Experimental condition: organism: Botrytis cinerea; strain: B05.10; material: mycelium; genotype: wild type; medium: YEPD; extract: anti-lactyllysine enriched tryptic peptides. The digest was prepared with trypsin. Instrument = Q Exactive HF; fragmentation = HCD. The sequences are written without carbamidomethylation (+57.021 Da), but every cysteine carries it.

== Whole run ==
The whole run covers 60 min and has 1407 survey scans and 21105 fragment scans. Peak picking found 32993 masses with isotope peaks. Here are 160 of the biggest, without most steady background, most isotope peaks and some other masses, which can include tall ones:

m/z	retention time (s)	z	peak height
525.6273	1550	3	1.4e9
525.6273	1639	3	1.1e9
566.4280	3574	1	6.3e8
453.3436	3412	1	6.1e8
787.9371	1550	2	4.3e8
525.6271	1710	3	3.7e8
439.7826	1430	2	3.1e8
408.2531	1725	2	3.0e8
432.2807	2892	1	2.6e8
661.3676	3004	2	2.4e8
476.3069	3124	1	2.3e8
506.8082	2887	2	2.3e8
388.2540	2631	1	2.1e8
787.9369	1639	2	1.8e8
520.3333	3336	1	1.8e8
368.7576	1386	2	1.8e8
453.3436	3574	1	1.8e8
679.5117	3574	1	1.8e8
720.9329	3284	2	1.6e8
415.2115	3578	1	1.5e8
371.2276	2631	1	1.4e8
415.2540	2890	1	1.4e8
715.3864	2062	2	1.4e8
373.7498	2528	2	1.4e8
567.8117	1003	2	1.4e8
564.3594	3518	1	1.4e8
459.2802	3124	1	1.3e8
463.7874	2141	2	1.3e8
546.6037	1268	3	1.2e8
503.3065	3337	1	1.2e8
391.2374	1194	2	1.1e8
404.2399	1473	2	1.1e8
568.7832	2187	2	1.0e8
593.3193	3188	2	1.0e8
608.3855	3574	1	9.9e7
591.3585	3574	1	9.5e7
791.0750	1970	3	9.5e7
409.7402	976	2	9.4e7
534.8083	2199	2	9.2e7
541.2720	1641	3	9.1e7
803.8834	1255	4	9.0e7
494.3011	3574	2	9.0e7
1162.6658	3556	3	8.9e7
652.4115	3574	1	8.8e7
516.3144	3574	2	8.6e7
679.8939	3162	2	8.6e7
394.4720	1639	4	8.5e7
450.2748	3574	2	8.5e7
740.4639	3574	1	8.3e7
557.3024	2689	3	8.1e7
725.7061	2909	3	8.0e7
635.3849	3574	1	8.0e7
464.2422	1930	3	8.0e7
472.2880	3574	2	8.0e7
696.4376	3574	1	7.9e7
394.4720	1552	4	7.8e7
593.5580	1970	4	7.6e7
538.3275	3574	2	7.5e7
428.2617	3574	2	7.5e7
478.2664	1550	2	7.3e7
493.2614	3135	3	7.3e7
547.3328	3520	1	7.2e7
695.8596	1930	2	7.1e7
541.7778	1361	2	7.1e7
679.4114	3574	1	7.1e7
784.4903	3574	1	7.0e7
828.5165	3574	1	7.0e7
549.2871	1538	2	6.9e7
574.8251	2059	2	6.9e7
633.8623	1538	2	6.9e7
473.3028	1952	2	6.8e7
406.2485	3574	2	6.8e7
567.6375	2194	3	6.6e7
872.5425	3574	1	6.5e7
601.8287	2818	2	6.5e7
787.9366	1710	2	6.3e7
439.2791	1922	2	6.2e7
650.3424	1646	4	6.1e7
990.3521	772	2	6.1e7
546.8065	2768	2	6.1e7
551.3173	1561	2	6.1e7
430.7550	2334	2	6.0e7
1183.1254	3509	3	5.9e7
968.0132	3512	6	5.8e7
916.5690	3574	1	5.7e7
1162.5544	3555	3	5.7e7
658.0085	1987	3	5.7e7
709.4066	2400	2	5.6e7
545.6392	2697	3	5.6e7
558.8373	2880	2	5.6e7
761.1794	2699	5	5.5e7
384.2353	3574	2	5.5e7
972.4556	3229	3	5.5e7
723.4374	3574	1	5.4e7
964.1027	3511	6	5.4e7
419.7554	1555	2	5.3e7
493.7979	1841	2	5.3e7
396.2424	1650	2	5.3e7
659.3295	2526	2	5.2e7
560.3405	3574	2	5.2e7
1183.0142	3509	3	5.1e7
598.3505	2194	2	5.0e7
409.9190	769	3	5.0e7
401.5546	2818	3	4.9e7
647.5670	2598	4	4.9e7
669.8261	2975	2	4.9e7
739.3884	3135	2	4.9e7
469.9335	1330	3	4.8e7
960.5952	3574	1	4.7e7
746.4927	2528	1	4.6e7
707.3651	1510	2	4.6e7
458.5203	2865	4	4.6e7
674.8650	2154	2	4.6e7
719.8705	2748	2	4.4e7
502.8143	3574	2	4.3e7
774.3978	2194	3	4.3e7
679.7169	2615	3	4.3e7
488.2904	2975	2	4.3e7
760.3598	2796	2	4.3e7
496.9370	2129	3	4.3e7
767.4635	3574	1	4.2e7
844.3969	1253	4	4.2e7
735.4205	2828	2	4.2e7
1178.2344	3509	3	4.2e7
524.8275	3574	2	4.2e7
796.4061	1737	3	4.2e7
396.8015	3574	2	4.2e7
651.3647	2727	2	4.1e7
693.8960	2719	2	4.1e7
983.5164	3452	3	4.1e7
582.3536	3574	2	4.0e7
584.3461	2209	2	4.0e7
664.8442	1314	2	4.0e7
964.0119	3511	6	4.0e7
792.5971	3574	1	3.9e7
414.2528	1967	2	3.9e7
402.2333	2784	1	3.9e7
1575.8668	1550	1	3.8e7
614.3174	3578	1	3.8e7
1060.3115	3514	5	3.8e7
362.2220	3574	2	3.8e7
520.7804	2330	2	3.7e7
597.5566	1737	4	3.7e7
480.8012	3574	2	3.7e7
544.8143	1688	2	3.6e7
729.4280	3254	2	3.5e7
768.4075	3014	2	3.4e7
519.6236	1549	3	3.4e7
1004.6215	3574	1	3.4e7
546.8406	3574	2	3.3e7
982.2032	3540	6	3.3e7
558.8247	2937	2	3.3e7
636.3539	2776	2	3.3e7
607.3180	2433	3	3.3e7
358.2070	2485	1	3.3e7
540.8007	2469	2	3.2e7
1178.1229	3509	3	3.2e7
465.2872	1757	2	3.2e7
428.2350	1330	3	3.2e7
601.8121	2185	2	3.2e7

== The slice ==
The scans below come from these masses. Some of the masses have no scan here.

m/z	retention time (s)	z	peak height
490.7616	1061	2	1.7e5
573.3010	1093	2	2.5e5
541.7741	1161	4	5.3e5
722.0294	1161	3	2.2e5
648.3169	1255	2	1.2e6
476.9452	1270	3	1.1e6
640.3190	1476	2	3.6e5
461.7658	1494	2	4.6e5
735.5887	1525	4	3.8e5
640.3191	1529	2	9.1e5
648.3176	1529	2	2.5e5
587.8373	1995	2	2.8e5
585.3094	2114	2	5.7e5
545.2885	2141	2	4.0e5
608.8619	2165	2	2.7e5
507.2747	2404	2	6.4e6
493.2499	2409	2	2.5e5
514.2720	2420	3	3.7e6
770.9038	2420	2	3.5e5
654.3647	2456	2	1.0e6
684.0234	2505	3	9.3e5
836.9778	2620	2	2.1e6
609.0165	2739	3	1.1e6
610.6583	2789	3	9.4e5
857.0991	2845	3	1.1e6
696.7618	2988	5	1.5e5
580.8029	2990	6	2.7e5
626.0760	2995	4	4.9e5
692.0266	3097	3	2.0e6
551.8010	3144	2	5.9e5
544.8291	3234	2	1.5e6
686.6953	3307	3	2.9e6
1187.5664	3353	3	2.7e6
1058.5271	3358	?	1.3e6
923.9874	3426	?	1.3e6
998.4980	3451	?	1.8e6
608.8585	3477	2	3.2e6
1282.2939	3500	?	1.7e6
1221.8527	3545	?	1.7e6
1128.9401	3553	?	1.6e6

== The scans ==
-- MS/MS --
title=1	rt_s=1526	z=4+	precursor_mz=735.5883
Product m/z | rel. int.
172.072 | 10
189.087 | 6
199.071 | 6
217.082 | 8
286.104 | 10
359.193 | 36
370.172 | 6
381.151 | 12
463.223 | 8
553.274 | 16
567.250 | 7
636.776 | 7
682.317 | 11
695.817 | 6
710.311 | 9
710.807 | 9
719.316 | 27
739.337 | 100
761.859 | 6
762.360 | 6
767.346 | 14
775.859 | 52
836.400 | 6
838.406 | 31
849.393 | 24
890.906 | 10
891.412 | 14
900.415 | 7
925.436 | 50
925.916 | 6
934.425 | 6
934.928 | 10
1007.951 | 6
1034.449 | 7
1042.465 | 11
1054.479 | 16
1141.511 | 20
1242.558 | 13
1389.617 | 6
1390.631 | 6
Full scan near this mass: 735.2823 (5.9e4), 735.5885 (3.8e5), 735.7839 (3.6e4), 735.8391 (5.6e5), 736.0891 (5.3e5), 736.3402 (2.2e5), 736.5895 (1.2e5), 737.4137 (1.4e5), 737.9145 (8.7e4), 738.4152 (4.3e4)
Peaks accounted for:
- b2, 172.072
- int(TS), 189.087
- int(SE-H2O), 199.071
- int(SE), 217.082
- y3, 359.193
- y7^2, 370.172
- int(GEGH), 381.151
- y9^2, 463.223
- y5, 553.274
- b13-H2O^2, 636.776
- y6, 682.317
- b14-H2O^2, 710.311
- b14-NH3^2, 710.807
- b14^2, 719.316
- y7, 739.337
- b15-NH3^2, 767.346
- b15^2, 775.859
- y8, 838.406
- b16^2, 849.393
- b17-H2O^2, 890.906
- b17-H2O^2 isotope, 891.412
- y9, 925.436
- b18-H2O^2, 934.425
- b18-NH3^2, 934.928
- b19^2, 1007.951
- b20-H2O^2, 1042.465
- y10, 1054.479
- y11, 1141.511
- y12, 1242.558
- y13, 1389.617
- y13 isotope, 1390.631
Putative IDs: {"NGSNGVSHHNQGTFLFTSESVGEGHPDK": "very likely"}

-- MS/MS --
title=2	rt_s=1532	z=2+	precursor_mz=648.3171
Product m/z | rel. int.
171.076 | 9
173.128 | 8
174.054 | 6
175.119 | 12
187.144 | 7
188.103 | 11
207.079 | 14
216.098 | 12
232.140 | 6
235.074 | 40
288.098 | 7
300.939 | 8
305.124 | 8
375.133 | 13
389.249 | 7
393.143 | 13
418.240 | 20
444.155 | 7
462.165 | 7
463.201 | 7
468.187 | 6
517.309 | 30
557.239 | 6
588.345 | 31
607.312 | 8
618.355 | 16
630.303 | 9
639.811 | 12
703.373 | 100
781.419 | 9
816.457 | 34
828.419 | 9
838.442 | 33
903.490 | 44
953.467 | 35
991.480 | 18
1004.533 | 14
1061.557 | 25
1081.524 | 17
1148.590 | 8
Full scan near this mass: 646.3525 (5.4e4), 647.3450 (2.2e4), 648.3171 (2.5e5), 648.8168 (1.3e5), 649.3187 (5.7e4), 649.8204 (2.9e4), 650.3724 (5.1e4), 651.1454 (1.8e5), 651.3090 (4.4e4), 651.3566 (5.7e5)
Peaks accounted for:
- b2-CH4SO, 171.076
- y1, 175.119
- a2, 207.079
- b2, 235.074
- b4-H2O, 375.133
- y2, 389.249
- b4, 393.143
- b5-H2O, 462.165
- y3, 517.309
- y4, 588.345
- y5, 703.373
- y6, 816.457
- y7, 903.490
- y8, 1004.533
- y9, 1061.557
- y10, 1148.590
Putative IDs: {"M[Oxidation]SGTSLDAQK[hydroxyisobutyryl]R": "very likely"}

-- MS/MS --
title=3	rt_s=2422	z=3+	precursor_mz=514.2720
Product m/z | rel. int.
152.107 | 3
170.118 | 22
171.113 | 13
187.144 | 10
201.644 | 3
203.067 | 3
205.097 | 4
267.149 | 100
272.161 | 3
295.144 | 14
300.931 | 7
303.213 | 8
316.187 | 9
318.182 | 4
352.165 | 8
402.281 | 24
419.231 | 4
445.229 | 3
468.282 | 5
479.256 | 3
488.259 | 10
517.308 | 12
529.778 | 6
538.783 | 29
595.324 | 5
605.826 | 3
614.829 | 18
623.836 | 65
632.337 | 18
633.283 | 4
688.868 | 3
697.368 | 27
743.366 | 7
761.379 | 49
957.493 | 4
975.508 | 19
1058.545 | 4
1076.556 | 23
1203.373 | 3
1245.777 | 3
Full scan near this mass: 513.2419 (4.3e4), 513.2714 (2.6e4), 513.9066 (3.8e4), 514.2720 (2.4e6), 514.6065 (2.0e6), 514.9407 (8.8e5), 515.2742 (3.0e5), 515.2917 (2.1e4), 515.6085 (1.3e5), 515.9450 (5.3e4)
Peaks accounted for:
- int(GL), 171.113
- y3^2, 201.644
- int(FG), 205.097
- a2, 267.149
- int(GLT), 272.161
- b2, 295.144
- y2, 303.213
- int(TK[hydroxyisobutyryl]), 316.187
- int(FGL), 318.182
- b3, 352.165
- y3, 402.281
- int(FGLT), 419.231
- int(TK[hydroxyisobutyryl]E), 445.229
- y7-H2O^2, 479.256
- y7^2, 488.259
- y4, 517.308
- y8-H2O^2, 529.778
- y8^2, 538.783
- y9^2, 595.324
- y10-H2O^2, 614.829
- y10^2, 623.836
- y5, 632.337
- y11^2, 697.368
- y6-H2O, 743.366
- y6, 761.379
- y7-H2O, 957.493
- y7, 975.508
- y8-H2O, 1058.545
- y8, 1076.556
Putative IDs: {"FFGLTK[hydroxyisobutyryl]EDDVRK": "very likely"}

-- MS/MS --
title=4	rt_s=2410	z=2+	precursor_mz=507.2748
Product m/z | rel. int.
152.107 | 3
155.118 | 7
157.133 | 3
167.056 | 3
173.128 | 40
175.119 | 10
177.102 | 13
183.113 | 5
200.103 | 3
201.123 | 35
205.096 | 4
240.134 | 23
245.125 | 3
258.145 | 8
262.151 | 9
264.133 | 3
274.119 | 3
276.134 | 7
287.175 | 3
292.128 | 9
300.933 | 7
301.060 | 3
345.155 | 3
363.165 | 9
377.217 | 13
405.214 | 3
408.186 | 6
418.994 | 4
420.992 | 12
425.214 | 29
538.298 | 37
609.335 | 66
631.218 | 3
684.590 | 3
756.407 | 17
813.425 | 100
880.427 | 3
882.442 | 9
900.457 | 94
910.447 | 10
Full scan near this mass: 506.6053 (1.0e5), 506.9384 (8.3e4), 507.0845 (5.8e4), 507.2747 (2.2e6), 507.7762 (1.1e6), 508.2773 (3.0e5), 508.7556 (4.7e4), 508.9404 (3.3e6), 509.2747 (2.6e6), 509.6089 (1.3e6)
Peaks accounted for:
- a2, 173.128
- y1, 175.119
- int(GF-CO), 177.102
- b2-H2O, 183.113
- b2, 201.123
- int(GF), 205.096
- b3-H2O, 240.134
- y2-NH3, 245.125
- b3, 258.145
- y2, 262.151
- int(SGF-H2O), 274.119
- int(GFA), 276.134
- int(SGF), 292.128
- int(SGFA), 363.165
- a4, 377.217
- b4, 405.214
- y3-NH3, 408.186
- y3, 425.214
- y4, 538.298
- y5, 609.335
- y6, 756.407
- y7, 813.425
- y8-H2O, 882.442
- y8, 900.457
Putative IDs: {"LSGFALYSR": "near certain"}

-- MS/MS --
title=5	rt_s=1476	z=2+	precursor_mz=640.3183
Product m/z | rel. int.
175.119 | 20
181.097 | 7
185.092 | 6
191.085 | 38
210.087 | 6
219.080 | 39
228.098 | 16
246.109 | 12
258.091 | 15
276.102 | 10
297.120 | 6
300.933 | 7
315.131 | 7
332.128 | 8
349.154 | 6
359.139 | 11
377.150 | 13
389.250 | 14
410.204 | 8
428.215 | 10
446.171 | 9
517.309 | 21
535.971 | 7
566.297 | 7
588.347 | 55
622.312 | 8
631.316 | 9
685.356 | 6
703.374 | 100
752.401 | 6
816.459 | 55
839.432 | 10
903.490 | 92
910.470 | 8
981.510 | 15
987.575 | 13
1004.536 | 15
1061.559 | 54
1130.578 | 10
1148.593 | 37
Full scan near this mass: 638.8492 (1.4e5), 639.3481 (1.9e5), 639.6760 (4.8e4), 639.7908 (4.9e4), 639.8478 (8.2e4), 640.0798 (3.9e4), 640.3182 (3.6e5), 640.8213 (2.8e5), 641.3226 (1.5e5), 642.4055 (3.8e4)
Against scan 2, this peptide measures about 16.00 Da lighter. The peaks in common include scan 2's y3, y4, y5, y6, y7, y8, y9 and y10. Shifted by that mass: that scan's b2 to 219.080, b4 to 377.150.
Peaks accounted for:
- y1, 175.119
- a2, 191.085
- b2, 219.080
- int(SGT-H2O), 228.098
- int(SGT), 246.109
- b3-H2O, 258.091
- b3, 276.102
- int(DAQ), 315.131
- a4, 349.154
- b4-H2O, 359.139
- b4, 377.150
- y2, 389.250
- int(LDAQ), 428.215
- b5-H2O, 446.171
- y3, 517.309
- y4, 588.347
- parent-H2O^2, 631.316
- y5-H2O, 685.356
- y5, 703.374
- y6, 816.459
- y7, 903.490
- y8, 1004.536
- y9, 1061.559
- y10-H2O, 1130.578
- y10, 1148.593
Putative IDs: {"MSGTSLDAQK[hydroxyisobutyryl]R": "very likely"}

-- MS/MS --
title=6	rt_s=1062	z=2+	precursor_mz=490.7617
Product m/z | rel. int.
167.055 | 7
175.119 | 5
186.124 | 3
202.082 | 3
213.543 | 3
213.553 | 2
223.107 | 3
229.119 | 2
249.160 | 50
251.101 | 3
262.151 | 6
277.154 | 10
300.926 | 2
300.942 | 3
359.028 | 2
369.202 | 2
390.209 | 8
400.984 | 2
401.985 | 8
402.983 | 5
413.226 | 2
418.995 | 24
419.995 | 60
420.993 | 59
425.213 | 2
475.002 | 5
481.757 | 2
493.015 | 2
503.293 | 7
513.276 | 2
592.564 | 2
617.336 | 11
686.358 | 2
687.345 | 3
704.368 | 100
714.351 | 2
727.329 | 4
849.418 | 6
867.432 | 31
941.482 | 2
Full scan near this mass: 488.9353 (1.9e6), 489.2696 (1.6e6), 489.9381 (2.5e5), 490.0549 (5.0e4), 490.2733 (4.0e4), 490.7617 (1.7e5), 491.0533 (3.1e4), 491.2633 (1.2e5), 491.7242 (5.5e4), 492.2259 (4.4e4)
Peaks accounted for:
- y1, 175.119
- int(SN), 202.082
- int(YS-CO), 223.107
- a2, 249.160
- int(YS), 251.101
- y2, 262.151
- b2, 277.154
- y3, 390.209
- y7-H2O^2, 425.213
- parent-H2O^2, 481.757
- y4, 503.293
- y5, 617.336
- y6-H2O, 686.358
- y6-NH3, 687.345
- y6, 704.368
- y7-H2O, 849.418
- y7, 867.432
Putative IDs: {"IYSNIQSR": "near certain"}

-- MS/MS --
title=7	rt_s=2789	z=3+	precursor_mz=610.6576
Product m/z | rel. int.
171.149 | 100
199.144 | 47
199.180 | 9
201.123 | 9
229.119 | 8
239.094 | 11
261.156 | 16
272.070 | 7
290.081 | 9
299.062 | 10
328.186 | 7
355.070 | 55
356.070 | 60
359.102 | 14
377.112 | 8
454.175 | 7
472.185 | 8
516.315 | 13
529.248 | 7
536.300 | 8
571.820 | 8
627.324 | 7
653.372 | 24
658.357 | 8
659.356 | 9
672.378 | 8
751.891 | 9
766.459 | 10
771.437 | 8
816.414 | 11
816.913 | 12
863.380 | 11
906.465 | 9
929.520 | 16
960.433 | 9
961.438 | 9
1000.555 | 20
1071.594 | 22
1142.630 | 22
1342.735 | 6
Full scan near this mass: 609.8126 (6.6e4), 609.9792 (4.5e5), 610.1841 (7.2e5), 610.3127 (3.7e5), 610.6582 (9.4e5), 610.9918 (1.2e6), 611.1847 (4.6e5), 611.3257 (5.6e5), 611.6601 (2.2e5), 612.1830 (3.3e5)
Peaks accounted for:
- a2, 171.149
- b2, 199.144
- int(SL), 201.123
- int(VE), 229.119
- y2, 261.156
- int(EC-H2O), 272.070
- int(EC), 290.081
- b3, 328.186
- int(ECS-H2O), 359.102
- int(ECS), 377.112
- y5, 516.315
- y10^2, 536.300
- y11^2, 571.820
- y6, 653.372
- y14^2, 751.891
- y7, 766.459
- y15^2, 816.414
- y15^2 isotope, 816.913
- y8, 929.520
- y9, 1000.555
- y10, 1071.594
- y11, 1142.630
- y13, 1342.735
Putative IDs: {"VVECSLAAAYLHAAINK": "near certain"}

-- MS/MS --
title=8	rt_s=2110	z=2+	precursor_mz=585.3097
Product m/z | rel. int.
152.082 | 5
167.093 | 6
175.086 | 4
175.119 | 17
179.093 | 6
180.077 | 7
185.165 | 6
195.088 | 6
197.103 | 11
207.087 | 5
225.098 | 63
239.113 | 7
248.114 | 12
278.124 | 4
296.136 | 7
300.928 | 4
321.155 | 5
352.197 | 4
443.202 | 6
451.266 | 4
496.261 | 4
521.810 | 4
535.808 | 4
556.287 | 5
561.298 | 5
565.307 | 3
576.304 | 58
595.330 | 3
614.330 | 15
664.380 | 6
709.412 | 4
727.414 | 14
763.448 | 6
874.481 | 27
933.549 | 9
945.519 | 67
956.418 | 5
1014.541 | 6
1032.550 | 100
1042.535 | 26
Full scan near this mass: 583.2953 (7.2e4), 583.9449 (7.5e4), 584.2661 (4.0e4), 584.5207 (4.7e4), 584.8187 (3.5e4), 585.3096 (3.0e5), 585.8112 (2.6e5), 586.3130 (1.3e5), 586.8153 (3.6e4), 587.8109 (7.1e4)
Peaks accounted for:
- y1, 175.119
- a2, 197.103
- b2-H2O, 207.087
- b2, 225.098
- b3-H2O, 278.124
- b3, 296.136
- y2-NH3, 321.155
- b4, 443.202
- y3, 451.266
- b5, 556.287
- parent-H2O^2, 576.304
- y4, 614.330
- y5, 727.414
- y6, 874.481
- y7, 945.519
- y8-H2O, 1014.541
- y8, 1032.550
Putative IDs: {"HSAFIYLYR": "near certain"}

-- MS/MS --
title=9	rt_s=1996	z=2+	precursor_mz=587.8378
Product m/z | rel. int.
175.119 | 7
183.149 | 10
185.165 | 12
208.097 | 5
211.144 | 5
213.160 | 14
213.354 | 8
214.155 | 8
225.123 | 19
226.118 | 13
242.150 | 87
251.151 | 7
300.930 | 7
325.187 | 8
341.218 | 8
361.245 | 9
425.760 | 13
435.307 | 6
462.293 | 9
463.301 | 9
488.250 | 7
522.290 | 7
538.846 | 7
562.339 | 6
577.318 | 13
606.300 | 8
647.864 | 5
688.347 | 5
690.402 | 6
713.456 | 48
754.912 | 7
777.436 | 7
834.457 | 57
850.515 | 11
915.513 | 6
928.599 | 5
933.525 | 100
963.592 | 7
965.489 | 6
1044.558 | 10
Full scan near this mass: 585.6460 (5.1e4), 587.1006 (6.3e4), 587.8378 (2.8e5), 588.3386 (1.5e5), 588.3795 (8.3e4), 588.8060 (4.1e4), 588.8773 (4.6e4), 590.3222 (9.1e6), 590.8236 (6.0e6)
Peaks accounted for:
- a2, 214.155
- b2-NH3, 225.123
- b2, 242.150
- b3, 341.218
- y2, 361.245
- y3, 462.293
- y9-H2O^2, 522.290
- y4, 577.318
- y5, 690.402
- y6, 777.436
- y7, 834.457
- y8-H2O, 915.513
- y8, 933.525
- y9-NH3, 1044.558
Putative IDs: {"LQVGSLDTK[hydroxyisobutyryl]K": "very likely"}

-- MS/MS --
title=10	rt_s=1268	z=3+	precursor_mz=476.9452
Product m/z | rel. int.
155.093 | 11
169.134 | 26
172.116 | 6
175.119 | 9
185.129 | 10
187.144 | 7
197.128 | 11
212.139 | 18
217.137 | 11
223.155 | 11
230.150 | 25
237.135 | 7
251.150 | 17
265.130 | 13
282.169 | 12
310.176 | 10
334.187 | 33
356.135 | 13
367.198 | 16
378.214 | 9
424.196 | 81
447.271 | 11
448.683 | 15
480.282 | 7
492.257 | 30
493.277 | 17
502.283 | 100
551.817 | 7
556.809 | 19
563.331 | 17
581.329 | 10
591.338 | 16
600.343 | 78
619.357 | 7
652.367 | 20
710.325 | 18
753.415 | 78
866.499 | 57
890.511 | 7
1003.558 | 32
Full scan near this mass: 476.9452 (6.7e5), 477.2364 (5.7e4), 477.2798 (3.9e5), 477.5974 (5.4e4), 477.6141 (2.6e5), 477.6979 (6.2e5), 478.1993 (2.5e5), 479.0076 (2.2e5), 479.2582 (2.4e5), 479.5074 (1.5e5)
Peaks accounted for:
- int(PV-CO), 169.134
- int(PV), 197.128
- b2-H2O, 212.139
- int(HL-CO), 223.155
- b2, 230.150
- int(VH), 237.135
- int(HL), 251.150
- b5^2, 282.169
- y2, 310.176
- int(PVH), 334.187
- y3, 367.198
- int(PVHL), 447.271
- y4, 480.282
- y9-H2O^2, 493.277
- y9^2, 502.283
- y10^2, 551.817
- b5, 563.331
- y5, 581.329
- y11-H2O^2, 591.338
- y11^2, 600.343
- int(PVHLTA), 619.357
- y6, 652.367
- y7, 753.415
- y8, 866.499
- y9, 1003.558
Putative IDs: {"TKPVHLTATLGYK": "near certain"}

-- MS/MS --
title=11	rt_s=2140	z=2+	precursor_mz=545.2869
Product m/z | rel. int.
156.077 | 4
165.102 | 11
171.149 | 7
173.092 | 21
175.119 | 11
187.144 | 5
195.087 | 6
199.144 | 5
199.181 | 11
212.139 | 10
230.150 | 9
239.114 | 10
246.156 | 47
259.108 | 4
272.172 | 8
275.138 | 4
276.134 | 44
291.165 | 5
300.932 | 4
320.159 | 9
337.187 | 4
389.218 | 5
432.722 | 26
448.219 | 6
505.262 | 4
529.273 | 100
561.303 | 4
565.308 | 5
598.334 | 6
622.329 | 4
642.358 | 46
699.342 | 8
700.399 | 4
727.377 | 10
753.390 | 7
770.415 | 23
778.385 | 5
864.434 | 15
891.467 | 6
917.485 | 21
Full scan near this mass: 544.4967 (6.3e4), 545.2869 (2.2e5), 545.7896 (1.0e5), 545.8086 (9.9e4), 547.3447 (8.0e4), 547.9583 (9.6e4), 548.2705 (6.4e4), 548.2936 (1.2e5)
Peaks accounted for:
- b2, 173.092
- y1, 175.119
- y2, 246.156
- int(FQ), 276.134
- b3, 320.159
- int(FQL), 389.218
- b4, 448.219
- y5, 529.273
- b5, 561.303
- y6, 642.358
- y7-NH3, 753.390
- y7, 770.415
- y8, 917.485
Putative IDs: {"TAFQLPADAR": "near certain"}

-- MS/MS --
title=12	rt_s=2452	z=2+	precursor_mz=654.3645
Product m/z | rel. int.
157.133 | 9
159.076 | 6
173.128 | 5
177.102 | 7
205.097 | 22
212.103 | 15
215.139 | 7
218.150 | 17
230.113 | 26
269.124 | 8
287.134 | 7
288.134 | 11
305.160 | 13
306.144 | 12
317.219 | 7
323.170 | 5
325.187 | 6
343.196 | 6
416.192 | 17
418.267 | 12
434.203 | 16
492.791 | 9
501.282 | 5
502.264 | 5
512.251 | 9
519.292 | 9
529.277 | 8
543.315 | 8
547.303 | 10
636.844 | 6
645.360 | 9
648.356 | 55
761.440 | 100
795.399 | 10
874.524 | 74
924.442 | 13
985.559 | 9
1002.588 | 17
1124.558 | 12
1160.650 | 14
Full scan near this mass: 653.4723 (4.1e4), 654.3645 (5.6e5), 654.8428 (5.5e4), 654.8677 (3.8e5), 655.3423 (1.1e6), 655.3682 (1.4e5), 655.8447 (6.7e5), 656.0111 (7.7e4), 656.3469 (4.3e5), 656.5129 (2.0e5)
Peaks accounted for:
- int(GT), 159.076
- a2, 177.102
- b2, 205.097
- int(TQ-H2O), 212.103
- int(IT), 215.139
- y2, 218.150
- int(TQ), 230.113
- int(GTQ-H2O), 269.124
- int(GTQ), 287.134
- b3-H2O, 288.134
- b3, 306.144
- y3, 317.219
- int(TQI-H2O), 325.187
- int(TQI), 343.196
- b4-H2O, 416.192
- y4, 418.267
- b4, 434.203
- y9-H2O^2, 492.791
- b5-H2O, 529.277
- y10-H2O^2, 543.315
- y5, 547.303
- parent-H2O^2, 645.360
- y6, 648.356
- y7, 761.440
- y8, 874.524
- y9-NH3, 985.559
- y9, 1002.588
- y11, 1160.650
Putative IDs: {"FGTQIITETVAK": "near certain"}

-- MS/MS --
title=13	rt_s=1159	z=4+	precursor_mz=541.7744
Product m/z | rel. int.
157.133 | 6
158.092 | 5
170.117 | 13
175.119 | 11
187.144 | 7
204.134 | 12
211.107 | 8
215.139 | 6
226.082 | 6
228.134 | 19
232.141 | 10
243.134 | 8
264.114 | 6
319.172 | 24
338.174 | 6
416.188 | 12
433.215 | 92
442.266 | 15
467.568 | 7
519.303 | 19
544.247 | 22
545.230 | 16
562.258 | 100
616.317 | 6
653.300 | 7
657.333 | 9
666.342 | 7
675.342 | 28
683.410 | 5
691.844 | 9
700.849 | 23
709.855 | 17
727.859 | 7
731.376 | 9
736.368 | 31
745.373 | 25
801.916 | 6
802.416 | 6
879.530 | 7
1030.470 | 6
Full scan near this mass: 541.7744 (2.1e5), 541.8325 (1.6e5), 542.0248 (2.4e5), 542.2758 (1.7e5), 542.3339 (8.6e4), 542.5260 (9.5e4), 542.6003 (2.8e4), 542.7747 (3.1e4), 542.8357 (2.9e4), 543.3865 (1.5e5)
Peaks accounted for:
- y1-NH3, 158.092
- y1, 175.119
- b2-NH3, 211.107
- int(LE-CO), 215.139
- b2, 228.134
- y2, 232.141
- int(LE), 243.134
- y3, 319.172
- y6^2, 338.174
- y4-NH3, 416.188
- y4, 433.215
- b3, 442.266
- y5-H2O, 544.247
- y5-NH3, 545.230
- y5, 562.258
- y6-H2O, 657.333
- b12^2, 666.342
- y6, 675.342
- b13-H2O^2, 700.849
- b13^2, 709.855
- b14-H2O^2, 736.368
- b14^2, 745.373
- b15^2, 801.916
- b15^2 isotope, 802.416
Putative IDs: {"VQK[hydroxyisobutyryl]GSAIHHGETSALENSGR": "very likely"}

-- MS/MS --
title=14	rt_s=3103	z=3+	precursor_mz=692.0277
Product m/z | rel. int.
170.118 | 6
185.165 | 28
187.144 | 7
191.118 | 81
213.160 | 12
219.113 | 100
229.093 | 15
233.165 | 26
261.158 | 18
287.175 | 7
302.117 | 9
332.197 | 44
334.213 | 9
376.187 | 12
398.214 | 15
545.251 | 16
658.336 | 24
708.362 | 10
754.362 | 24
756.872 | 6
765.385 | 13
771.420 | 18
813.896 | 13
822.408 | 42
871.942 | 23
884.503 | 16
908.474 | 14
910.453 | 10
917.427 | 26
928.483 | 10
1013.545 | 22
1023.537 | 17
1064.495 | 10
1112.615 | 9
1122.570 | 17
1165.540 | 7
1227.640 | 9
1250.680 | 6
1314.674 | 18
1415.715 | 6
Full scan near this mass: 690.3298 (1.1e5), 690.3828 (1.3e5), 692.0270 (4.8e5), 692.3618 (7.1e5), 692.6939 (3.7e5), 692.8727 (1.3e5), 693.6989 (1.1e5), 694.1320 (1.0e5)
Peaks accounted for:
- int(LV-CO), 185.165
- a2, 191.118
- int(LV), 213.160
- b2, 219.113
- int(NN), 229.093
- y2, 261.158
- b3, 332.197
- y3, 398.214
- y4, 545.251
- y5, 658.336
- y12^2, 708.362
- y13-NH3^2, 756.872
- y13^2, 765.385
- y6, 771.420
- y14-NH3^2, 813.896
- y14^2, 822.408
- y15^2, 871.942
- y7, 884.503
- y16^2, 928.483
- y8, 1013.545
- y9, 1112.615
- y10, 1227.640
- y11-CH4SO, 1250.680
- y11, 1314.674
- y12, 1415.715
Putative IDs: {"AFLVNNTSDVELLLM[Oxidation]HNK": "near certain"}

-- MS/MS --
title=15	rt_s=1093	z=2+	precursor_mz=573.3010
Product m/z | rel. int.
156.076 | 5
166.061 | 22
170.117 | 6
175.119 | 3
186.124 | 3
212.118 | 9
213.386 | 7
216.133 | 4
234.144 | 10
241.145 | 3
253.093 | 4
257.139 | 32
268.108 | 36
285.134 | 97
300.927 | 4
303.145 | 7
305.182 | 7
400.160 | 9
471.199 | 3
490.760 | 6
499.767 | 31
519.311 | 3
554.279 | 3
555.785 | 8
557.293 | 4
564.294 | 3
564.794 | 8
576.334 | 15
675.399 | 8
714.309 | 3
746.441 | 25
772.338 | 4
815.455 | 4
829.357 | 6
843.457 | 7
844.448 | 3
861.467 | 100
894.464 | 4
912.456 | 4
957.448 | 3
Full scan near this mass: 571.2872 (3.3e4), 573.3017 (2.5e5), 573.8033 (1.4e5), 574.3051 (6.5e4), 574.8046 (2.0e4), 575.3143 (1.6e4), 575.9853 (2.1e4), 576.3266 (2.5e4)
Peaks accounted for:
- y2-H2O, 216.133
- y2, 234.144
- int(HD), 253.093
- a2, 257.139
- b2, 285.134
- y3, 305.182
- b3, 400.160
- b4, 471.199
- y9-H2O^2, 490.760
- y9^2, 499.767
- y4, 519.311
- parent-H2O^2, 564.294
- y5, 576.334
- y6, 675.399
- y7, 746.441
- y8-H2O, 843.457
- y8-NH3, 844.448
- y8, 861.467
- b8, 912.456
Putative IDs: {"FHDAVGK[hydroxyisobutyryl]ASK": "very likely"}

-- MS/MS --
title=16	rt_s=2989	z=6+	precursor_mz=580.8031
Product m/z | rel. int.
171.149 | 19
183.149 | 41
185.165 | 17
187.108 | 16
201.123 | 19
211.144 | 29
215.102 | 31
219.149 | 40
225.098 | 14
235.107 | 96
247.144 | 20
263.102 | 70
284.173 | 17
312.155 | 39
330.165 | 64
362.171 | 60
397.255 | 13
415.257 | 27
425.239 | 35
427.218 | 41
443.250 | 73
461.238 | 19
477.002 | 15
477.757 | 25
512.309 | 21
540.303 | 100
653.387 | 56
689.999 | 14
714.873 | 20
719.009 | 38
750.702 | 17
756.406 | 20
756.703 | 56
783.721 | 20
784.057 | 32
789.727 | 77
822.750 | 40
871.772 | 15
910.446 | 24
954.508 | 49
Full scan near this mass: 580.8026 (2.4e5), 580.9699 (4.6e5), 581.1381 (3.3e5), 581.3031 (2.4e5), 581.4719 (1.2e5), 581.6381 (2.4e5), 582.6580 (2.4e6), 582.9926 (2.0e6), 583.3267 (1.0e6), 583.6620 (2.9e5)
Peaks accounted for:
- int(IP-CO), 183.149
- int(VD-CO), 187.108
- b2, 201.123
- int(IP), 211.144
- int(VD), 215.102
- int(FV-CO), 219.149
- int(SH), 225.098
- int(DF-CO), 235.107
- int(FV), 247.144
- int(DF), 263.102
- y2, 284.173
- b3-H2O, 312.155
- b3, 330.165
- int(VDF), 362.171
- y3, 397.255
- a4, 415.257
- b4-H2O, 425.239
- int(SEIP), 427.218
- b4, 443.250
- int(VDFV), 461.238
- y8^2, 477.757
- a5, 512.309
- b5, 540.303
- b6, 653.387
- y17^3, 689.999
- y12^2, 714.873
- y18^3, 719.009
- y6, 756.406
- y19^3, 756.703
- y20^3, 789.727
- y21^3, 822.750
- y22^3, 871.772
- y8, 954.508
Putative IDs: {"LSEIPIVDFVVISHSHYDHLSHPTVMEIHK": "near certain"}

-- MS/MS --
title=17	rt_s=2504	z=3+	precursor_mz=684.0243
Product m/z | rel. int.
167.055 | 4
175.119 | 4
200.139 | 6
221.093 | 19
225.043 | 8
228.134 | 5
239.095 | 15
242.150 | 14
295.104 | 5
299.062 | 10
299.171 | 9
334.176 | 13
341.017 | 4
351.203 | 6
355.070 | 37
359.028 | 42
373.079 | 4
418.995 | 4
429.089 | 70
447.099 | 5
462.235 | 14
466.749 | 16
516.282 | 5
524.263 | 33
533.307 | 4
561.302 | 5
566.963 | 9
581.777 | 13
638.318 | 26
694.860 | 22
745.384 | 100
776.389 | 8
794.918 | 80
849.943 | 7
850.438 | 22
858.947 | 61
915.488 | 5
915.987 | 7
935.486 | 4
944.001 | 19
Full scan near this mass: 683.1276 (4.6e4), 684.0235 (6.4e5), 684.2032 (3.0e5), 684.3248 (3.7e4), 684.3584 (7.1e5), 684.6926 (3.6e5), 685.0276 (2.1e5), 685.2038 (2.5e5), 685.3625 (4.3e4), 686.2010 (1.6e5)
Peaks accounted for:
- y1, 175.119
- int(QV-CO), 200.139
- b2, 221.093
- int(QV), 228.134
- int(IQ), 242.150
- int(GIQ), 299.171
- b3, 334.176
- b4, 462.235
- y9^2, 466.749
- y10^2, 524.263
- a5, 533.307
- b5, 561.302
- y11^2, 581.777
- y12^2, 638.318
- y13^2, 694.860
- y14^2, 745.384
- y8, 776.389
- y15^2, 794.918
- y16-H2O^2, 849.943
- b16-H2O^2, 850.438
- y16^2, 858.947
- y17^2, 915.488
- y17^2 isotope, 915.987
- y18-NH3^2, 935.486
- y18^2, 944.001
Putative IDs: {"YGIQVTILDDRPSSTATGR": "near certain"}

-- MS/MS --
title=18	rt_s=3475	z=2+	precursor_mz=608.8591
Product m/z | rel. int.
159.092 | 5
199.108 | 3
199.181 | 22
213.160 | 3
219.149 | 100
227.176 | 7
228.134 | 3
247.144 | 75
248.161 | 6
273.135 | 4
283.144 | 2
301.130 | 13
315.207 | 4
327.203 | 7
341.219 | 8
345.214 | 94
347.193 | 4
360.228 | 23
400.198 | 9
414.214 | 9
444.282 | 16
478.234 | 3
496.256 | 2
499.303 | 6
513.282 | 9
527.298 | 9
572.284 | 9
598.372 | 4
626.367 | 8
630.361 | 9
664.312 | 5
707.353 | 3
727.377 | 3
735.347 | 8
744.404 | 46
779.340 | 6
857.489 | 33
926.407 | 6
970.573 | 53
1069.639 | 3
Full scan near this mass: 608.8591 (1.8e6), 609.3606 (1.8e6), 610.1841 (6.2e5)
Peaks accounted for:
- W immonium, 159.092
- int(PT), 199.108
- int(LI-CO), 199.181
- int(VL), 213.160
- a2, 219.149
- int(LI), 227.176
- int(IN), 228.134
- b2, 247.144
- y2, 248.161
- int(NW-CO), 273.135
- int(NW), 301.130
- y3-H2O, 327.203
- int(LIN), 341.219
- y3, 345.214
- b3, 360.228
- int(NWV), 400.198
- int(INW), 414.214
- y4, 444.282
- int(INWV), 513.282
- int(LINW), 527.298
- y5, 630.361
- y6-NH3, 727.377
- y6, 744.404
- y7, 857.489
- y8, 970.573
- y9, 1069.639
Putative IDs: {"FVLINWVPTK": "near certain"}

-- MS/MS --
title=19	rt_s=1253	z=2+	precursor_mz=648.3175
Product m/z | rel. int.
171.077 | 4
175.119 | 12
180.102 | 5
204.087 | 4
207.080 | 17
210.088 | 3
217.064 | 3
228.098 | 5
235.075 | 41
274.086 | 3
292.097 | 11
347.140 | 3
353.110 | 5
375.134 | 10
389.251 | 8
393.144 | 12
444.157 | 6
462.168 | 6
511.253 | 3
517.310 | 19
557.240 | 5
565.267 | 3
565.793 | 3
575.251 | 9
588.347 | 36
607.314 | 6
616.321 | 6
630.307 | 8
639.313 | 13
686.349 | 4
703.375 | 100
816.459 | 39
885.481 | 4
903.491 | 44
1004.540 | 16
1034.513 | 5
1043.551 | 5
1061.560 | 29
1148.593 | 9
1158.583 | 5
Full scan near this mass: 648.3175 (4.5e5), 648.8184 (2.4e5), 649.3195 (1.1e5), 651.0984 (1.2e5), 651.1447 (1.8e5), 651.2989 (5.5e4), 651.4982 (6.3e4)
The same precursor as scan 2, but 5 min earlier. Recurring here: scan 2's y3, y4, y5, y6, y7, y8, y9 and y10.
Peaks accounted for:
- b2-CH4SO, 171.077
- y1, 175.119
- a2, 207.080
- b2-H2O, 217.064
- b3-CH4SO, 228.098
- b2, 235.075
- b3-H2O, 274.086
- b3, 292.097
- b4-H2O, 375.134
- y2, 389.251
- b4, 393.144
- b5-H2O, 462.168
- y3, 517.310
- y10-H2O^2, 565.793
- b6-H2O, 575.251
- y4, 588.347
- parent-CH4SO^2, 616.321
- parent-H2O^2, 639.313
- y5-NH3, 686.349
- y5, 703.375
- y6, 816.459
- y7-H2O, 885.481
- y7, 903.491
- y8, 1004.540
- y9-H2O, 1043.551
- y9, 1061.560
- y10, 1148.593
Putative IDs: {"M[Oxidation]SGTSLDAQK[hydroxyisobutyryl]R": "very likely"}

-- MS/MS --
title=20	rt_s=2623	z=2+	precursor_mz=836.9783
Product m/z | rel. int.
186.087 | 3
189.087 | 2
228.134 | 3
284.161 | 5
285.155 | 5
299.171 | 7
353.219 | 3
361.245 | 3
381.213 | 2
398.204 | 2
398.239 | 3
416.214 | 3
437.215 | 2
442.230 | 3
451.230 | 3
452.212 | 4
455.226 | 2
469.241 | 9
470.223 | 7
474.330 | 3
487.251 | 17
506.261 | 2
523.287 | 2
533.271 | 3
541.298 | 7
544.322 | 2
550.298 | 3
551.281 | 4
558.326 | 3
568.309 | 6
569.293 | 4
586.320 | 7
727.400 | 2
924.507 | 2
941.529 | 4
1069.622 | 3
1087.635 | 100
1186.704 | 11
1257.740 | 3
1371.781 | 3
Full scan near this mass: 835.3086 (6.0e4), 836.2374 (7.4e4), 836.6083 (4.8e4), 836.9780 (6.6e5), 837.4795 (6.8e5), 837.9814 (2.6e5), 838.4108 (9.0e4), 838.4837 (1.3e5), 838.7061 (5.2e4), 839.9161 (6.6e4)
Peaks accounted for:
- int(NA), 186.087
- b2, 189.087
- int(LN), 228.134
- b3-H2O, 284.161
- int(NAV), 285.155
- int(LNA), 299.171
- y2, 361.245
- b4-H2O, 398.204
- int(LNAV), 398.239
- b4, 416.214
- b5-H2O, 469.241
- b5-NH3, 470.223
- y3, 474.330
- b5, 487.251
- y9^2, 544.322
- a6, 558.326
- b6-H2O, 568.309
- b6-NH3, 569.293
- b6, 586.320
- y9-H2O, 1069.622
- y9, 1087.635
- y10, 1186.704
- y11, 1257.740
- y12, 1371.781
Putative IDs: {"STLNAVPTTNSLLK[hydroxyisobutyryl]K": "very likely"}

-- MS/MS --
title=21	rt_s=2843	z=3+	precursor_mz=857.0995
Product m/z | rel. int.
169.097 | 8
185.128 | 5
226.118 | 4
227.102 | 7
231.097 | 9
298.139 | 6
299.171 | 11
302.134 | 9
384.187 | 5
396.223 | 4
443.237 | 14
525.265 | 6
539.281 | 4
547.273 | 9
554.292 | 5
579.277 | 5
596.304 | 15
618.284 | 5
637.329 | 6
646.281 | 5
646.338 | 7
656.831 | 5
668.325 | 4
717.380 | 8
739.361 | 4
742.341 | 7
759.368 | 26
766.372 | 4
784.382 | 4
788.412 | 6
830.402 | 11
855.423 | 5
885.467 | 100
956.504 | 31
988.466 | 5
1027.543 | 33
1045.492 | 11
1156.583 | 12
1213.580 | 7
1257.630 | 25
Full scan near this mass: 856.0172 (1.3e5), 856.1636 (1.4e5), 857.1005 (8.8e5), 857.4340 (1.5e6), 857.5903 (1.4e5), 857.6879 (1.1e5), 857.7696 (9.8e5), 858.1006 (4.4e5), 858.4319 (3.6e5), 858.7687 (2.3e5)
Peaks accounted for:
- int(PA), 169.097
- b2, 185.128
- int(AGP), 226.118
- int(PE), 227.102
- int(TE), 231.097
- int(PEA), 298.139
- b3, 299.171
- int(TEA), 302.134
- b4, 396.223
- y9^2, 443.237
- b5, 525.265
- int(PAAVAE), 539.281
- y5, 547.273
- b6-NH3, 579.277
- b6, 596.304
- y6, 646.338
- y7, 717.380
- b7-NH3, 742.341
- b7, 759.368
- y8, 788.412
- b8, 830.402
- y9, 885.467
- y10, 956.504
- b10, 988.466
- y11, 1027.543
- b11, 1045.492
- y12, 1156.583
- b13, 1213.580
- y13, 1257.630
Putative IDs: {"IANPEAYASAGPAVTEAAPAAVAEEAK": "near certain"}

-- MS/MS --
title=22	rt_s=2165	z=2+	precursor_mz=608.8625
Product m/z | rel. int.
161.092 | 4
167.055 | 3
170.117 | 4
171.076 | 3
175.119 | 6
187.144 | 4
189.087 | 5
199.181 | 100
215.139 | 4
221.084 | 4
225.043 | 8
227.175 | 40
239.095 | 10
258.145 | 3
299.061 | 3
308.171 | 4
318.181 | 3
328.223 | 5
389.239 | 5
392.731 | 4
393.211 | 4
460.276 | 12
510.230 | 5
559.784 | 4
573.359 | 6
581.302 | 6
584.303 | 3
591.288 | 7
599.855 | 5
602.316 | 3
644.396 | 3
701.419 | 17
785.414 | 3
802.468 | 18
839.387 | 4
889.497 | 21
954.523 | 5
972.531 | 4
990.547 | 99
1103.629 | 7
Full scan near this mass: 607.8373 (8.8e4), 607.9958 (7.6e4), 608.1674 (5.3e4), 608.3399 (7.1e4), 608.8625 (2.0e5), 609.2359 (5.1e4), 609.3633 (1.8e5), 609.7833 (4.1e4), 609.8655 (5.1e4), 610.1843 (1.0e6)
Peaks accounted for:
- int(TS-CO), 161.092
- int(TS-H2O), 171.076
- int(IT-CO), 187.144
- int(TS), 189.087
- a2, 199.181
- int(IT), 215.139
- b2, 227.175
- y2-H2O, 258.145
- b3, 328.223
- y3, 389.239
- y8-H2O^2, 392.731
- y4, 460.276
- y5, 573.359
- parent-H2O^2, 599.855
- y6, 644.396
- y7, 701.419
- y8, 802.468
- y9, 889.497
- y10-H2O, 972.531
- y10, 990.547
- y11, 1103.629
Putative IDs: {"IITSTGAIALEK": "near certain"}

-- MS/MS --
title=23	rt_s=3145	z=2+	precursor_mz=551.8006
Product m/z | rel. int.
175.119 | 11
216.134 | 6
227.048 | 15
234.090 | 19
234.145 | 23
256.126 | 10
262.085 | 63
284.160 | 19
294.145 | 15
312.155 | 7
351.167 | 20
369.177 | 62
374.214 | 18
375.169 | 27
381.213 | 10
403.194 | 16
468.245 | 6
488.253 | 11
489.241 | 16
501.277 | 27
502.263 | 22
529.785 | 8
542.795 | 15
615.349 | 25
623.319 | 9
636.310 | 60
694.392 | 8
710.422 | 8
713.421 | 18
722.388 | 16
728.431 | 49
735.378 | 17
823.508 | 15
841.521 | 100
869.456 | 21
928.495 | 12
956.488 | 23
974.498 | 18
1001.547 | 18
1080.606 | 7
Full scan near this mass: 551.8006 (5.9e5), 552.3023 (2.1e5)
Peaks accounted for:
- b2, 375.169
- b3, 488.253
- parent-H2O^2, 542.795
- y5, 615.349
- y6-H2O, 710.422
- y6, 728.431
- a7, 928.495
- b7, 956.488
Putative IDs: {"K[hydroxyisobutyryl]CLKENPK": "long shot"}

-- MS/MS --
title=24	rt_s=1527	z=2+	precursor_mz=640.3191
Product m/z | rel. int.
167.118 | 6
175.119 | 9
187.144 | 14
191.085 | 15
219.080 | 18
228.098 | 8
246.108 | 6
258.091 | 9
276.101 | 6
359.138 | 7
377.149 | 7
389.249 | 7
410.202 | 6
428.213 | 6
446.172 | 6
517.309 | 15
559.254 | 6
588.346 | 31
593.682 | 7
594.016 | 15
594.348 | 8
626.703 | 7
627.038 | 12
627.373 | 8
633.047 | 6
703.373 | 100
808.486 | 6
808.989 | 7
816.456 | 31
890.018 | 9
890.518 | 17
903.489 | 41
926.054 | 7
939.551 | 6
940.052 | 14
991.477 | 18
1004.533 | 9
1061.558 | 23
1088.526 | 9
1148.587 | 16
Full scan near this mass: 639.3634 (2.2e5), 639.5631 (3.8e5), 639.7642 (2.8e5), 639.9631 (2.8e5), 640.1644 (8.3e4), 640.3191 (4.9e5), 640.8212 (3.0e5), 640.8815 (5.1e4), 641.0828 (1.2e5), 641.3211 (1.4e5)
The same precursor as scan 5. Shared peaks include that scan's y3, y4, y5, y6, y7, y8, y9 and y10.
Peaks accounted for:
- y1, 175.119
- a2, 191.085
- b2, 219.080
- int(SGT-H2O), 228.098
- int(SGT), 246.108
- b3-H2O, 258.091
- b3, 276.101
- b4-H2O, 359.138
- b4, 377.149
- y2, 389.249
- int(LDAQ), 428.213
- b5-H2O, 446.172
- y3, 517.309
- b6-H2O, 559.254
- y4, 588.346
- y5, 703.373
- y6, 816.456
- y7, 903.489
- y8, 1004.533
- y9, 1061.558
- y10, 1148.587
Putative IDs: {"MSGTSLDAQK[hydroxyisobutyryl]R": "very likely"}

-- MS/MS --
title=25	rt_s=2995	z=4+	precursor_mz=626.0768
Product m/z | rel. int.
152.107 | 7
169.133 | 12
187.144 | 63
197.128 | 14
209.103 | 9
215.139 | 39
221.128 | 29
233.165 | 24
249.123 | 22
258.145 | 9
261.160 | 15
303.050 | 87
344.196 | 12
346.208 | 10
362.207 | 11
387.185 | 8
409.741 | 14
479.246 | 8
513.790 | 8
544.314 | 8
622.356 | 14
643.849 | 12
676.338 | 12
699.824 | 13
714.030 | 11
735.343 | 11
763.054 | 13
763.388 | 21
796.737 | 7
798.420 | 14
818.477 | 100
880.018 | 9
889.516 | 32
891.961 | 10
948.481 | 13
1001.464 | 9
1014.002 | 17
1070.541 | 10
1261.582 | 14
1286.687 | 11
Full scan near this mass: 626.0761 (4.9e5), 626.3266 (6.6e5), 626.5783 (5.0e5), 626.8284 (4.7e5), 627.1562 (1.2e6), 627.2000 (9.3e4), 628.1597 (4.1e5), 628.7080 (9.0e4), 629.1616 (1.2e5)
Peaks accounted for:
- a2, 187.144
- b2-H2O, 197.128
- int(HA), 209.103
- b2, 215.139
- int(TF-CO), 221.128
- int(FL-CO), 233.165
- int(TF), 249.123
- y2-NH3, 258.145
- int(FL), 261.160
- b3-H2O, 344.196
- y3, 346.208
- b3, 362.207
- y7^2, 409.741
- y9^2, 513.790
- int(PVYLA), 544.314
- y5, 622.356
- y11^2, 643.849
- y17^3, 676.338
- y18^3, 714.030
- y19^3, 763.054
- y19^3 isotope, 763.388
- y20^3, 796.737
- y14^2, 798.420
- y7, 818.477
- y8, 889.516
- y16^2, 948.481
- y17^2, 1014.002
- y18^2, 1070.541
- y11, 1286.687
Putative IDs: {"ITFLMNWHATPYHAPVYLAQK": "near certain"}

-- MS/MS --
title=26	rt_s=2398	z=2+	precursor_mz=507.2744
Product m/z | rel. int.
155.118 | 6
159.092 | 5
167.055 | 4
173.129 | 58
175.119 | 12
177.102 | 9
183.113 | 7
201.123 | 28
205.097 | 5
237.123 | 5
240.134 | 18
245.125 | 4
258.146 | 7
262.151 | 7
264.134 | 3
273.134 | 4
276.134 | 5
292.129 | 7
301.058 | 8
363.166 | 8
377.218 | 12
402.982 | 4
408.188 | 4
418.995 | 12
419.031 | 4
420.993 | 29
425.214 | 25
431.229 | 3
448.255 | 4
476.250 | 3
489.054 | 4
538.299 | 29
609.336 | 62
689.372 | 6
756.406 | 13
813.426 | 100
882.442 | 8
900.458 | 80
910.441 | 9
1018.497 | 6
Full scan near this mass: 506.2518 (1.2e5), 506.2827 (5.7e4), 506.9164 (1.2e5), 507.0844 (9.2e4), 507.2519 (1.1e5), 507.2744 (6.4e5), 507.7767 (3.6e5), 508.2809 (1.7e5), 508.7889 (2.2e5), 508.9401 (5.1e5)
Same precursor as scan 4 and at about the same time. Recurring here: scan 4's y1, y2, y3, y4, y5, y6, y7 and y8.
Peaks accounted for:
- a2, 173.129
- y1, 175.119
- int(GF-CO), 177.102
- b2-H2O, 183.113
- b2, 201.123
- int(GF), 205.097
- b3-H2O, 240.134
- y2-NH3, 245.125
- b3, 258.146
- y2, 262.151
- int(GFA), 276.134
- int(SGF), 292.129
- int(SGFA), 363.166
- y3-NH3, 408.188
- y3, 425.214
- a5, 448.255
- b5, 476.250
- y4, 538.299
- y5, 609.336
- y6, 756.406
- y7, 813.426
- y8-H2O, 882.442
- y8, 900.458
Putative IDs: {"LSGFALYSR": "near certain"}

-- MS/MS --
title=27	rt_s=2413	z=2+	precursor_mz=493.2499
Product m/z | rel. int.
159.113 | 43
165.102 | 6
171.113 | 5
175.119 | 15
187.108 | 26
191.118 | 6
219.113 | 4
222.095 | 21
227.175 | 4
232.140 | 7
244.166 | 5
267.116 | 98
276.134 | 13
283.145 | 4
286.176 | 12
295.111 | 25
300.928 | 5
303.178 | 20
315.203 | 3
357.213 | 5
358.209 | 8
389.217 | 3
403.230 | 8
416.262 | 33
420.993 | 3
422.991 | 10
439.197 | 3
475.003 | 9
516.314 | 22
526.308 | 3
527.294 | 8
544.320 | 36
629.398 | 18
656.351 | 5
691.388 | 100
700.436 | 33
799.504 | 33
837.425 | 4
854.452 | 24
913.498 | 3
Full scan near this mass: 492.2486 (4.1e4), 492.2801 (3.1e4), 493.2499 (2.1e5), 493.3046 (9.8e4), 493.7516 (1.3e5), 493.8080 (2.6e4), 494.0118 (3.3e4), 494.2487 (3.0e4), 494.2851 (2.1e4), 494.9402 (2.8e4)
Peaks accounted for:
- y1, 175.119
- y2, 232.140
- a2, 267.116
- int(FQ), 276.134
- b2, 295.111
- y3, 303.178
- int(FQL), 389.217
- y4, 416.262
- int(YFQ), 439.197
- y5-NH3, 527.294
- y5, 544.320
- y6, 691.388
- y7-NH3, 837.425
- y7, 854.452
Putative IDs: {"MYFQLAGR": "near certain"}

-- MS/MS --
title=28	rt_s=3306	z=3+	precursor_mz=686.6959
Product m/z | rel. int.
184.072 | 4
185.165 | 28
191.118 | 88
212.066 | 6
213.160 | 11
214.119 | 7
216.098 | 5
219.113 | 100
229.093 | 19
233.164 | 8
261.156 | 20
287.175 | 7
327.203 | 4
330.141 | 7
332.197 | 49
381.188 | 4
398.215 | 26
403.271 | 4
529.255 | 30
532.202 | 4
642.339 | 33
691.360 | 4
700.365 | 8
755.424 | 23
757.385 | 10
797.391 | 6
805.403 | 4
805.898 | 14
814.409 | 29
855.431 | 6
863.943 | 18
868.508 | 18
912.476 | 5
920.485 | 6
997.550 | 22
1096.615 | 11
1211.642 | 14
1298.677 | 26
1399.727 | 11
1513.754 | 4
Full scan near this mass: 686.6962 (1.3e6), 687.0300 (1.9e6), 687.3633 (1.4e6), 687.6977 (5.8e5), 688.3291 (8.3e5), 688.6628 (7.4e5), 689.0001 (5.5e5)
Relative to scan 14, this peptide measures about 16.00 Da lighter. Shared peaks include that scan's b2, b3, y2 and y3. Moved by the same mass: scan 14's y4 to 529.255, y5 to 642.339, y6 to 755.424, y7 to 868.508, y8 to 997.550.
Peaks accounted for:
- int(LV-CO), 185.165
- a2, 191.118
- int(LV), 213.160
- int(VN), 214.119
- int(NT), 216.098
- b2, 219.113
- int(NN), 229.093
- y2, 261.156
- int(LVN), 327.203
- int(NNT), 330.141
- b3, 332.197
- y3-NH3, 381.188
- y3, 398.215
- y4, 529.255
- y5, 642.339
- y12-H2O^2, 691.360
- y12^2, 700.365
- y6, 755.424
- y13^2, 757.385
- y14-H2O^2, 805.403
- y14-NH3^2, 805.898
- y14^2, 814.409
- y15-NH3^2, 855.431
- y15^2, 863.943
- y7, 868.508
- y16^2, 920.485
- y8, 997.550
- y9, 1096.615
- y10, 1211.642
- y11, 1298.677
- y12, 1399.727
Putative IDs: {"AFLVNNTSDVELLLMHNK": "near certain"}

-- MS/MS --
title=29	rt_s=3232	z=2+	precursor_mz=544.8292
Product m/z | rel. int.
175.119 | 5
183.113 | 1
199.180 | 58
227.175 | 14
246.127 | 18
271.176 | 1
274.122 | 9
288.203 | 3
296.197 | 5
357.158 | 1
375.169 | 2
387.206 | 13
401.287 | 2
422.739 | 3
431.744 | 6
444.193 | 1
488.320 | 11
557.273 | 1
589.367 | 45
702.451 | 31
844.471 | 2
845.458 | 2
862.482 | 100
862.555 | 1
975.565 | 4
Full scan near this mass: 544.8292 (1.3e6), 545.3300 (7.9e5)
Peaks accounted for:
- y1, 175.119
- a2, 199.180
- b2, 227.175
- int(IC-CO), 246.127
- y2-NH3, 271.176
- int(IC), 274.122
- y2, 288.203
- int(CIT-H2O), 357.158
- int(CIT), 375.169
- b3, 387.206
- y3, 401.287
- y7-H2O^2, 422.739
- y7^2, 431.744
- y4, 488.320
- y5, 589.367
- y6, 702.451
- y7-H2O, 844.471
- y7-NH3, 845.458
- y7, 862.482
- y8, 975.565
Putative IDs: {"LICITSILR": "near certain"}

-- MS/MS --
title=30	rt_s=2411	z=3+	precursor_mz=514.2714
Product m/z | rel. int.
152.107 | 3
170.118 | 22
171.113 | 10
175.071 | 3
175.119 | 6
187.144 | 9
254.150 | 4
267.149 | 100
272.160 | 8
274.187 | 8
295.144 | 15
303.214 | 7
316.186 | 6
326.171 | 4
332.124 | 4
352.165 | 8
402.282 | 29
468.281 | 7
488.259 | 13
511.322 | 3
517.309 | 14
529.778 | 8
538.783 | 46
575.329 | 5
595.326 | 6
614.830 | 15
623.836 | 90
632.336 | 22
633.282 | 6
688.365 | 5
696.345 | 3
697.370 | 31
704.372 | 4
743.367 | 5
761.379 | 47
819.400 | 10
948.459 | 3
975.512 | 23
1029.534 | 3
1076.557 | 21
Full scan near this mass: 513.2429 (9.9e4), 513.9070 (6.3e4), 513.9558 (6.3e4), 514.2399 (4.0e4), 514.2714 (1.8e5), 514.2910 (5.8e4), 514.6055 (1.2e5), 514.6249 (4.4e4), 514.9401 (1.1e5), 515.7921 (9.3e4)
Same precursor as scan 3 and at about the same time. The peaks in common include that scan's y6, y7, y7^2, y8, y8^2, y9^2, y10^2 and y11^2.
Peaks accounted for:
- int(GL), 171.113
- int(GLT-H2O), 254.150
- a2, 267.149
- int(GLT), 272.160
- b2, 295.144
- y2, 303.214
- int(TK[hydroxyisobutyryl]), 316.186
- b3, 352.165
- y3, 402.282
- y7^2, 488.259
- y4, 517.309
- y8-H2O^2, 529.778
- y8^2, 538.783
- y9^2, 595.326
- y10-H2O^2, 614.830
- y10^2, 623.836
- y5, 632.336
- y11-H2O^2, 688.365
- y11^2, 697.370
- y6-H2O, 743.367
- y6, 761.379
- y7, 975.512
- y8, 1076.557
Putative IDs: {"FFGLTK[hydroxyisobutyryl]EDDVRK": "very likely"}

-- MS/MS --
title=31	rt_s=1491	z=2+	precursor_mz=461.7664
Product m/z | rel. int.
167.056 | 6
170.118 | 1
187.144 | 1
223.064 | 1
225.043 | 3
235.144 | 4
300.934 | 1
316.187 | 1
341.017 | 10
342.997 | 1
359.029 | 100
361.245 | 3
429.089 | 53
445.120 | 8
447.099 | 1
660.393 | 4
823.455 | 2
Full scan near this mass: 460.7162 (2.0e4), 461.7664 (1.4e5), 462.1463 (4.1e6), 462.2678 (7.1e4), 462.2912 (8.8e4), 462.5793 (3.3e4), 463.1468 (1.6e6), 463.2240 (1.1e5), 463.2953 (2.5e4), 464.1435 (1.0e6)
Peaks accounted for:
- a2, 235.144
- y2, 361.245
- y5, 660.393
- y6, 823.455
Putative IDs: {"VYDAIK[hydroxyisobutyryl]K": "long shot", "VYDAIKK[hydroxyisobutyryl]": "long shot"}
The fragments leave the site open.

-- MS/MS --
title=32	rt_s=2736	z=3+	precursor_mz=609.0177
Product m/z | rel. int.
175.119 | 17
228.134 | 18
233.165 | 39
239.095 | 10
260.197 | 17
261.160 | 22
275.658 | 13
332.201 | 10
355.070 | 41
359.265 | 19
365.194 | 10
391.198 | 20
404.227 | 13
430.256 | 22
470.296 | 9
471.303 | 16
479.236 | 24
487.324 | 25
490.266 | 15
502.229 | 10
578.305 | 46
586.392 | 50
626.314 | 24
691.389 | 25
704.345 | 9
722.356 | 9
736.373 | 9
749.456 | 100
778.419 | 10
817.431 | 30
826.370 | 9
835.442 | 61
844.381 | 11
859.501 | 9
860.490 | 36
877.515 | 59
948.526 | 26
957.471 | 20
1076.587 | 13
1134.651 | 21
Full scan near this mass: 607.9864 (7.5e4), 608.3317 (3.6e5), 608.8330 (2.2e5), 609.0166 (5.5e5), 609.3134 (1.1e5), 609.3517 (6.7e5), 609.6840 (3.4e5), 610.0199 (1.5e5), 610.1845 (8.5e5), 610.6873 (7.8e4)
Peaks accounted for:
- b2, 228.134
- y2, 260.197
- y3, 359.265
- b3, 365.194
- int(QYV), 391.198
- y4-NH3, 470.296
- b4, 479.236
- y4, 487.324
- int(YVQV), 490.266
- b5, 578.305
- y5, 586.392
- b6, 691.389
- y6, 749.456
- b7, 778.419
- b8-H2O, 817.431
- b8, 835.442
- y7-NH3, 860.490
- y7, 877.515
- b9, 948.526
- b10, 1076.587
- y10, 1134.651
Putative IDs: {"VQHNVLSGLQYVQVIK": "near certain"}

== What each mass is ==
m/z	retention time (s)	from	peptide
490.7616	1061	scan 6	IYSNIQSR
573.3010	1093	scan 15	FHDAVGK[hydroxyisobutyryl]ASK
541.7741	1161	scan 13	VQK[hydroxyisobutyryl]GSAIHHGETSALENSGR
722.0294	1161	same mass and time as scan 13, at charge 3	VQK[hydroxyisobutyryl]GSAIHHGETSALENSGR
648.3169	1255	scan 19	M[Oxidation]SGTSLDAQK[hydroxyisobutyryl]R
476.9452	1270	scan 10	TKPVHLTATLGYK
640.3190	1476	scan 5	MSGTSLDAQK[hydroxyisobutyryl]R
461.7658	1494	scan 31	VYDAIK[hydroxyisobutyryl]K (only a guess)
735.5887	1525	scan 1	NGSNGVSHHNQGTFLFTSESVGEGHPDK
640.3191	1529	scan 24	MSGTSLDAQK[hydroxyisobutyryl]R
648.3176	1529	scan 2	M[Oxidation]SGTSLDAQK[hydroxyisobutyryl]R
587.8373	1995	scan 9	LQVGSLDTK[hydroxyisobutyryl]K
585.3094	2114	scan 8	HSAFIYLYR
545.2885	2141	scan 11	TAFQLPADAR
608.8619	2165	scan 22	IITSTGAIALEK
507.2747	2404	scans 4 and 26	LSGFALYSR
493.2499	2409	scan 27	MYFQLAGR
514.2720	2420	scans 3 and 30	FFGLTK[hydroxyisobutyryl]EDDVRK
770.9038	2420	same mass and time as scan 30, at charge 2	FFGLTK[hydroxyisobutyryl]EDDVRK
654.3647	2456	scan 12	FGTQIITETVAK
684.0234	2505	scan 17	YGIQVTILDDRPSSTATGR
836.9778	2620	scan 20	STLNAVPTTNSLLK[hydroxyisobutyryl]K
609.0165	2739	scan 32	VQHNVLSGLQYVQVIK
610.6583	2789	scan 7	VVECSLAAAYLHAAINK
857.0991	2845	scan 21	IANPEAYASAGPAVTEAAPAAVAEEAK
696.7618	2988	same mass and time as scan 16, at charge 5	LSEIPIVDFVVISHSHYDHLSHPTVMEIHK
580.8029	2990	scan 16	LSEIPIVDFVVISHSHYDHLSHPTVMEIHK
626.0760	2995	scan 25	ITFLMNWHATPYHAPVYLAQK
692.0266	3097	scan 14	AFLVNNTSDVELLLM[Oxidation]HNK
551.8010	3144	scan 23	K[hydroxyisobutyryl]CLKENPK (only a guess)
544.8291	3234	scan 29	LICITSILR
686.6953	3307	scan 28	AFLVNNTSDVELLLMHNK
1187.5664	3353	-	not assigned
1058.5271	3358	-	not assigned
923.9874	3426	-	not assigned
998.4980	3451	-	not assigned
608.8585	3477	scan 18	FVLINWVPTK
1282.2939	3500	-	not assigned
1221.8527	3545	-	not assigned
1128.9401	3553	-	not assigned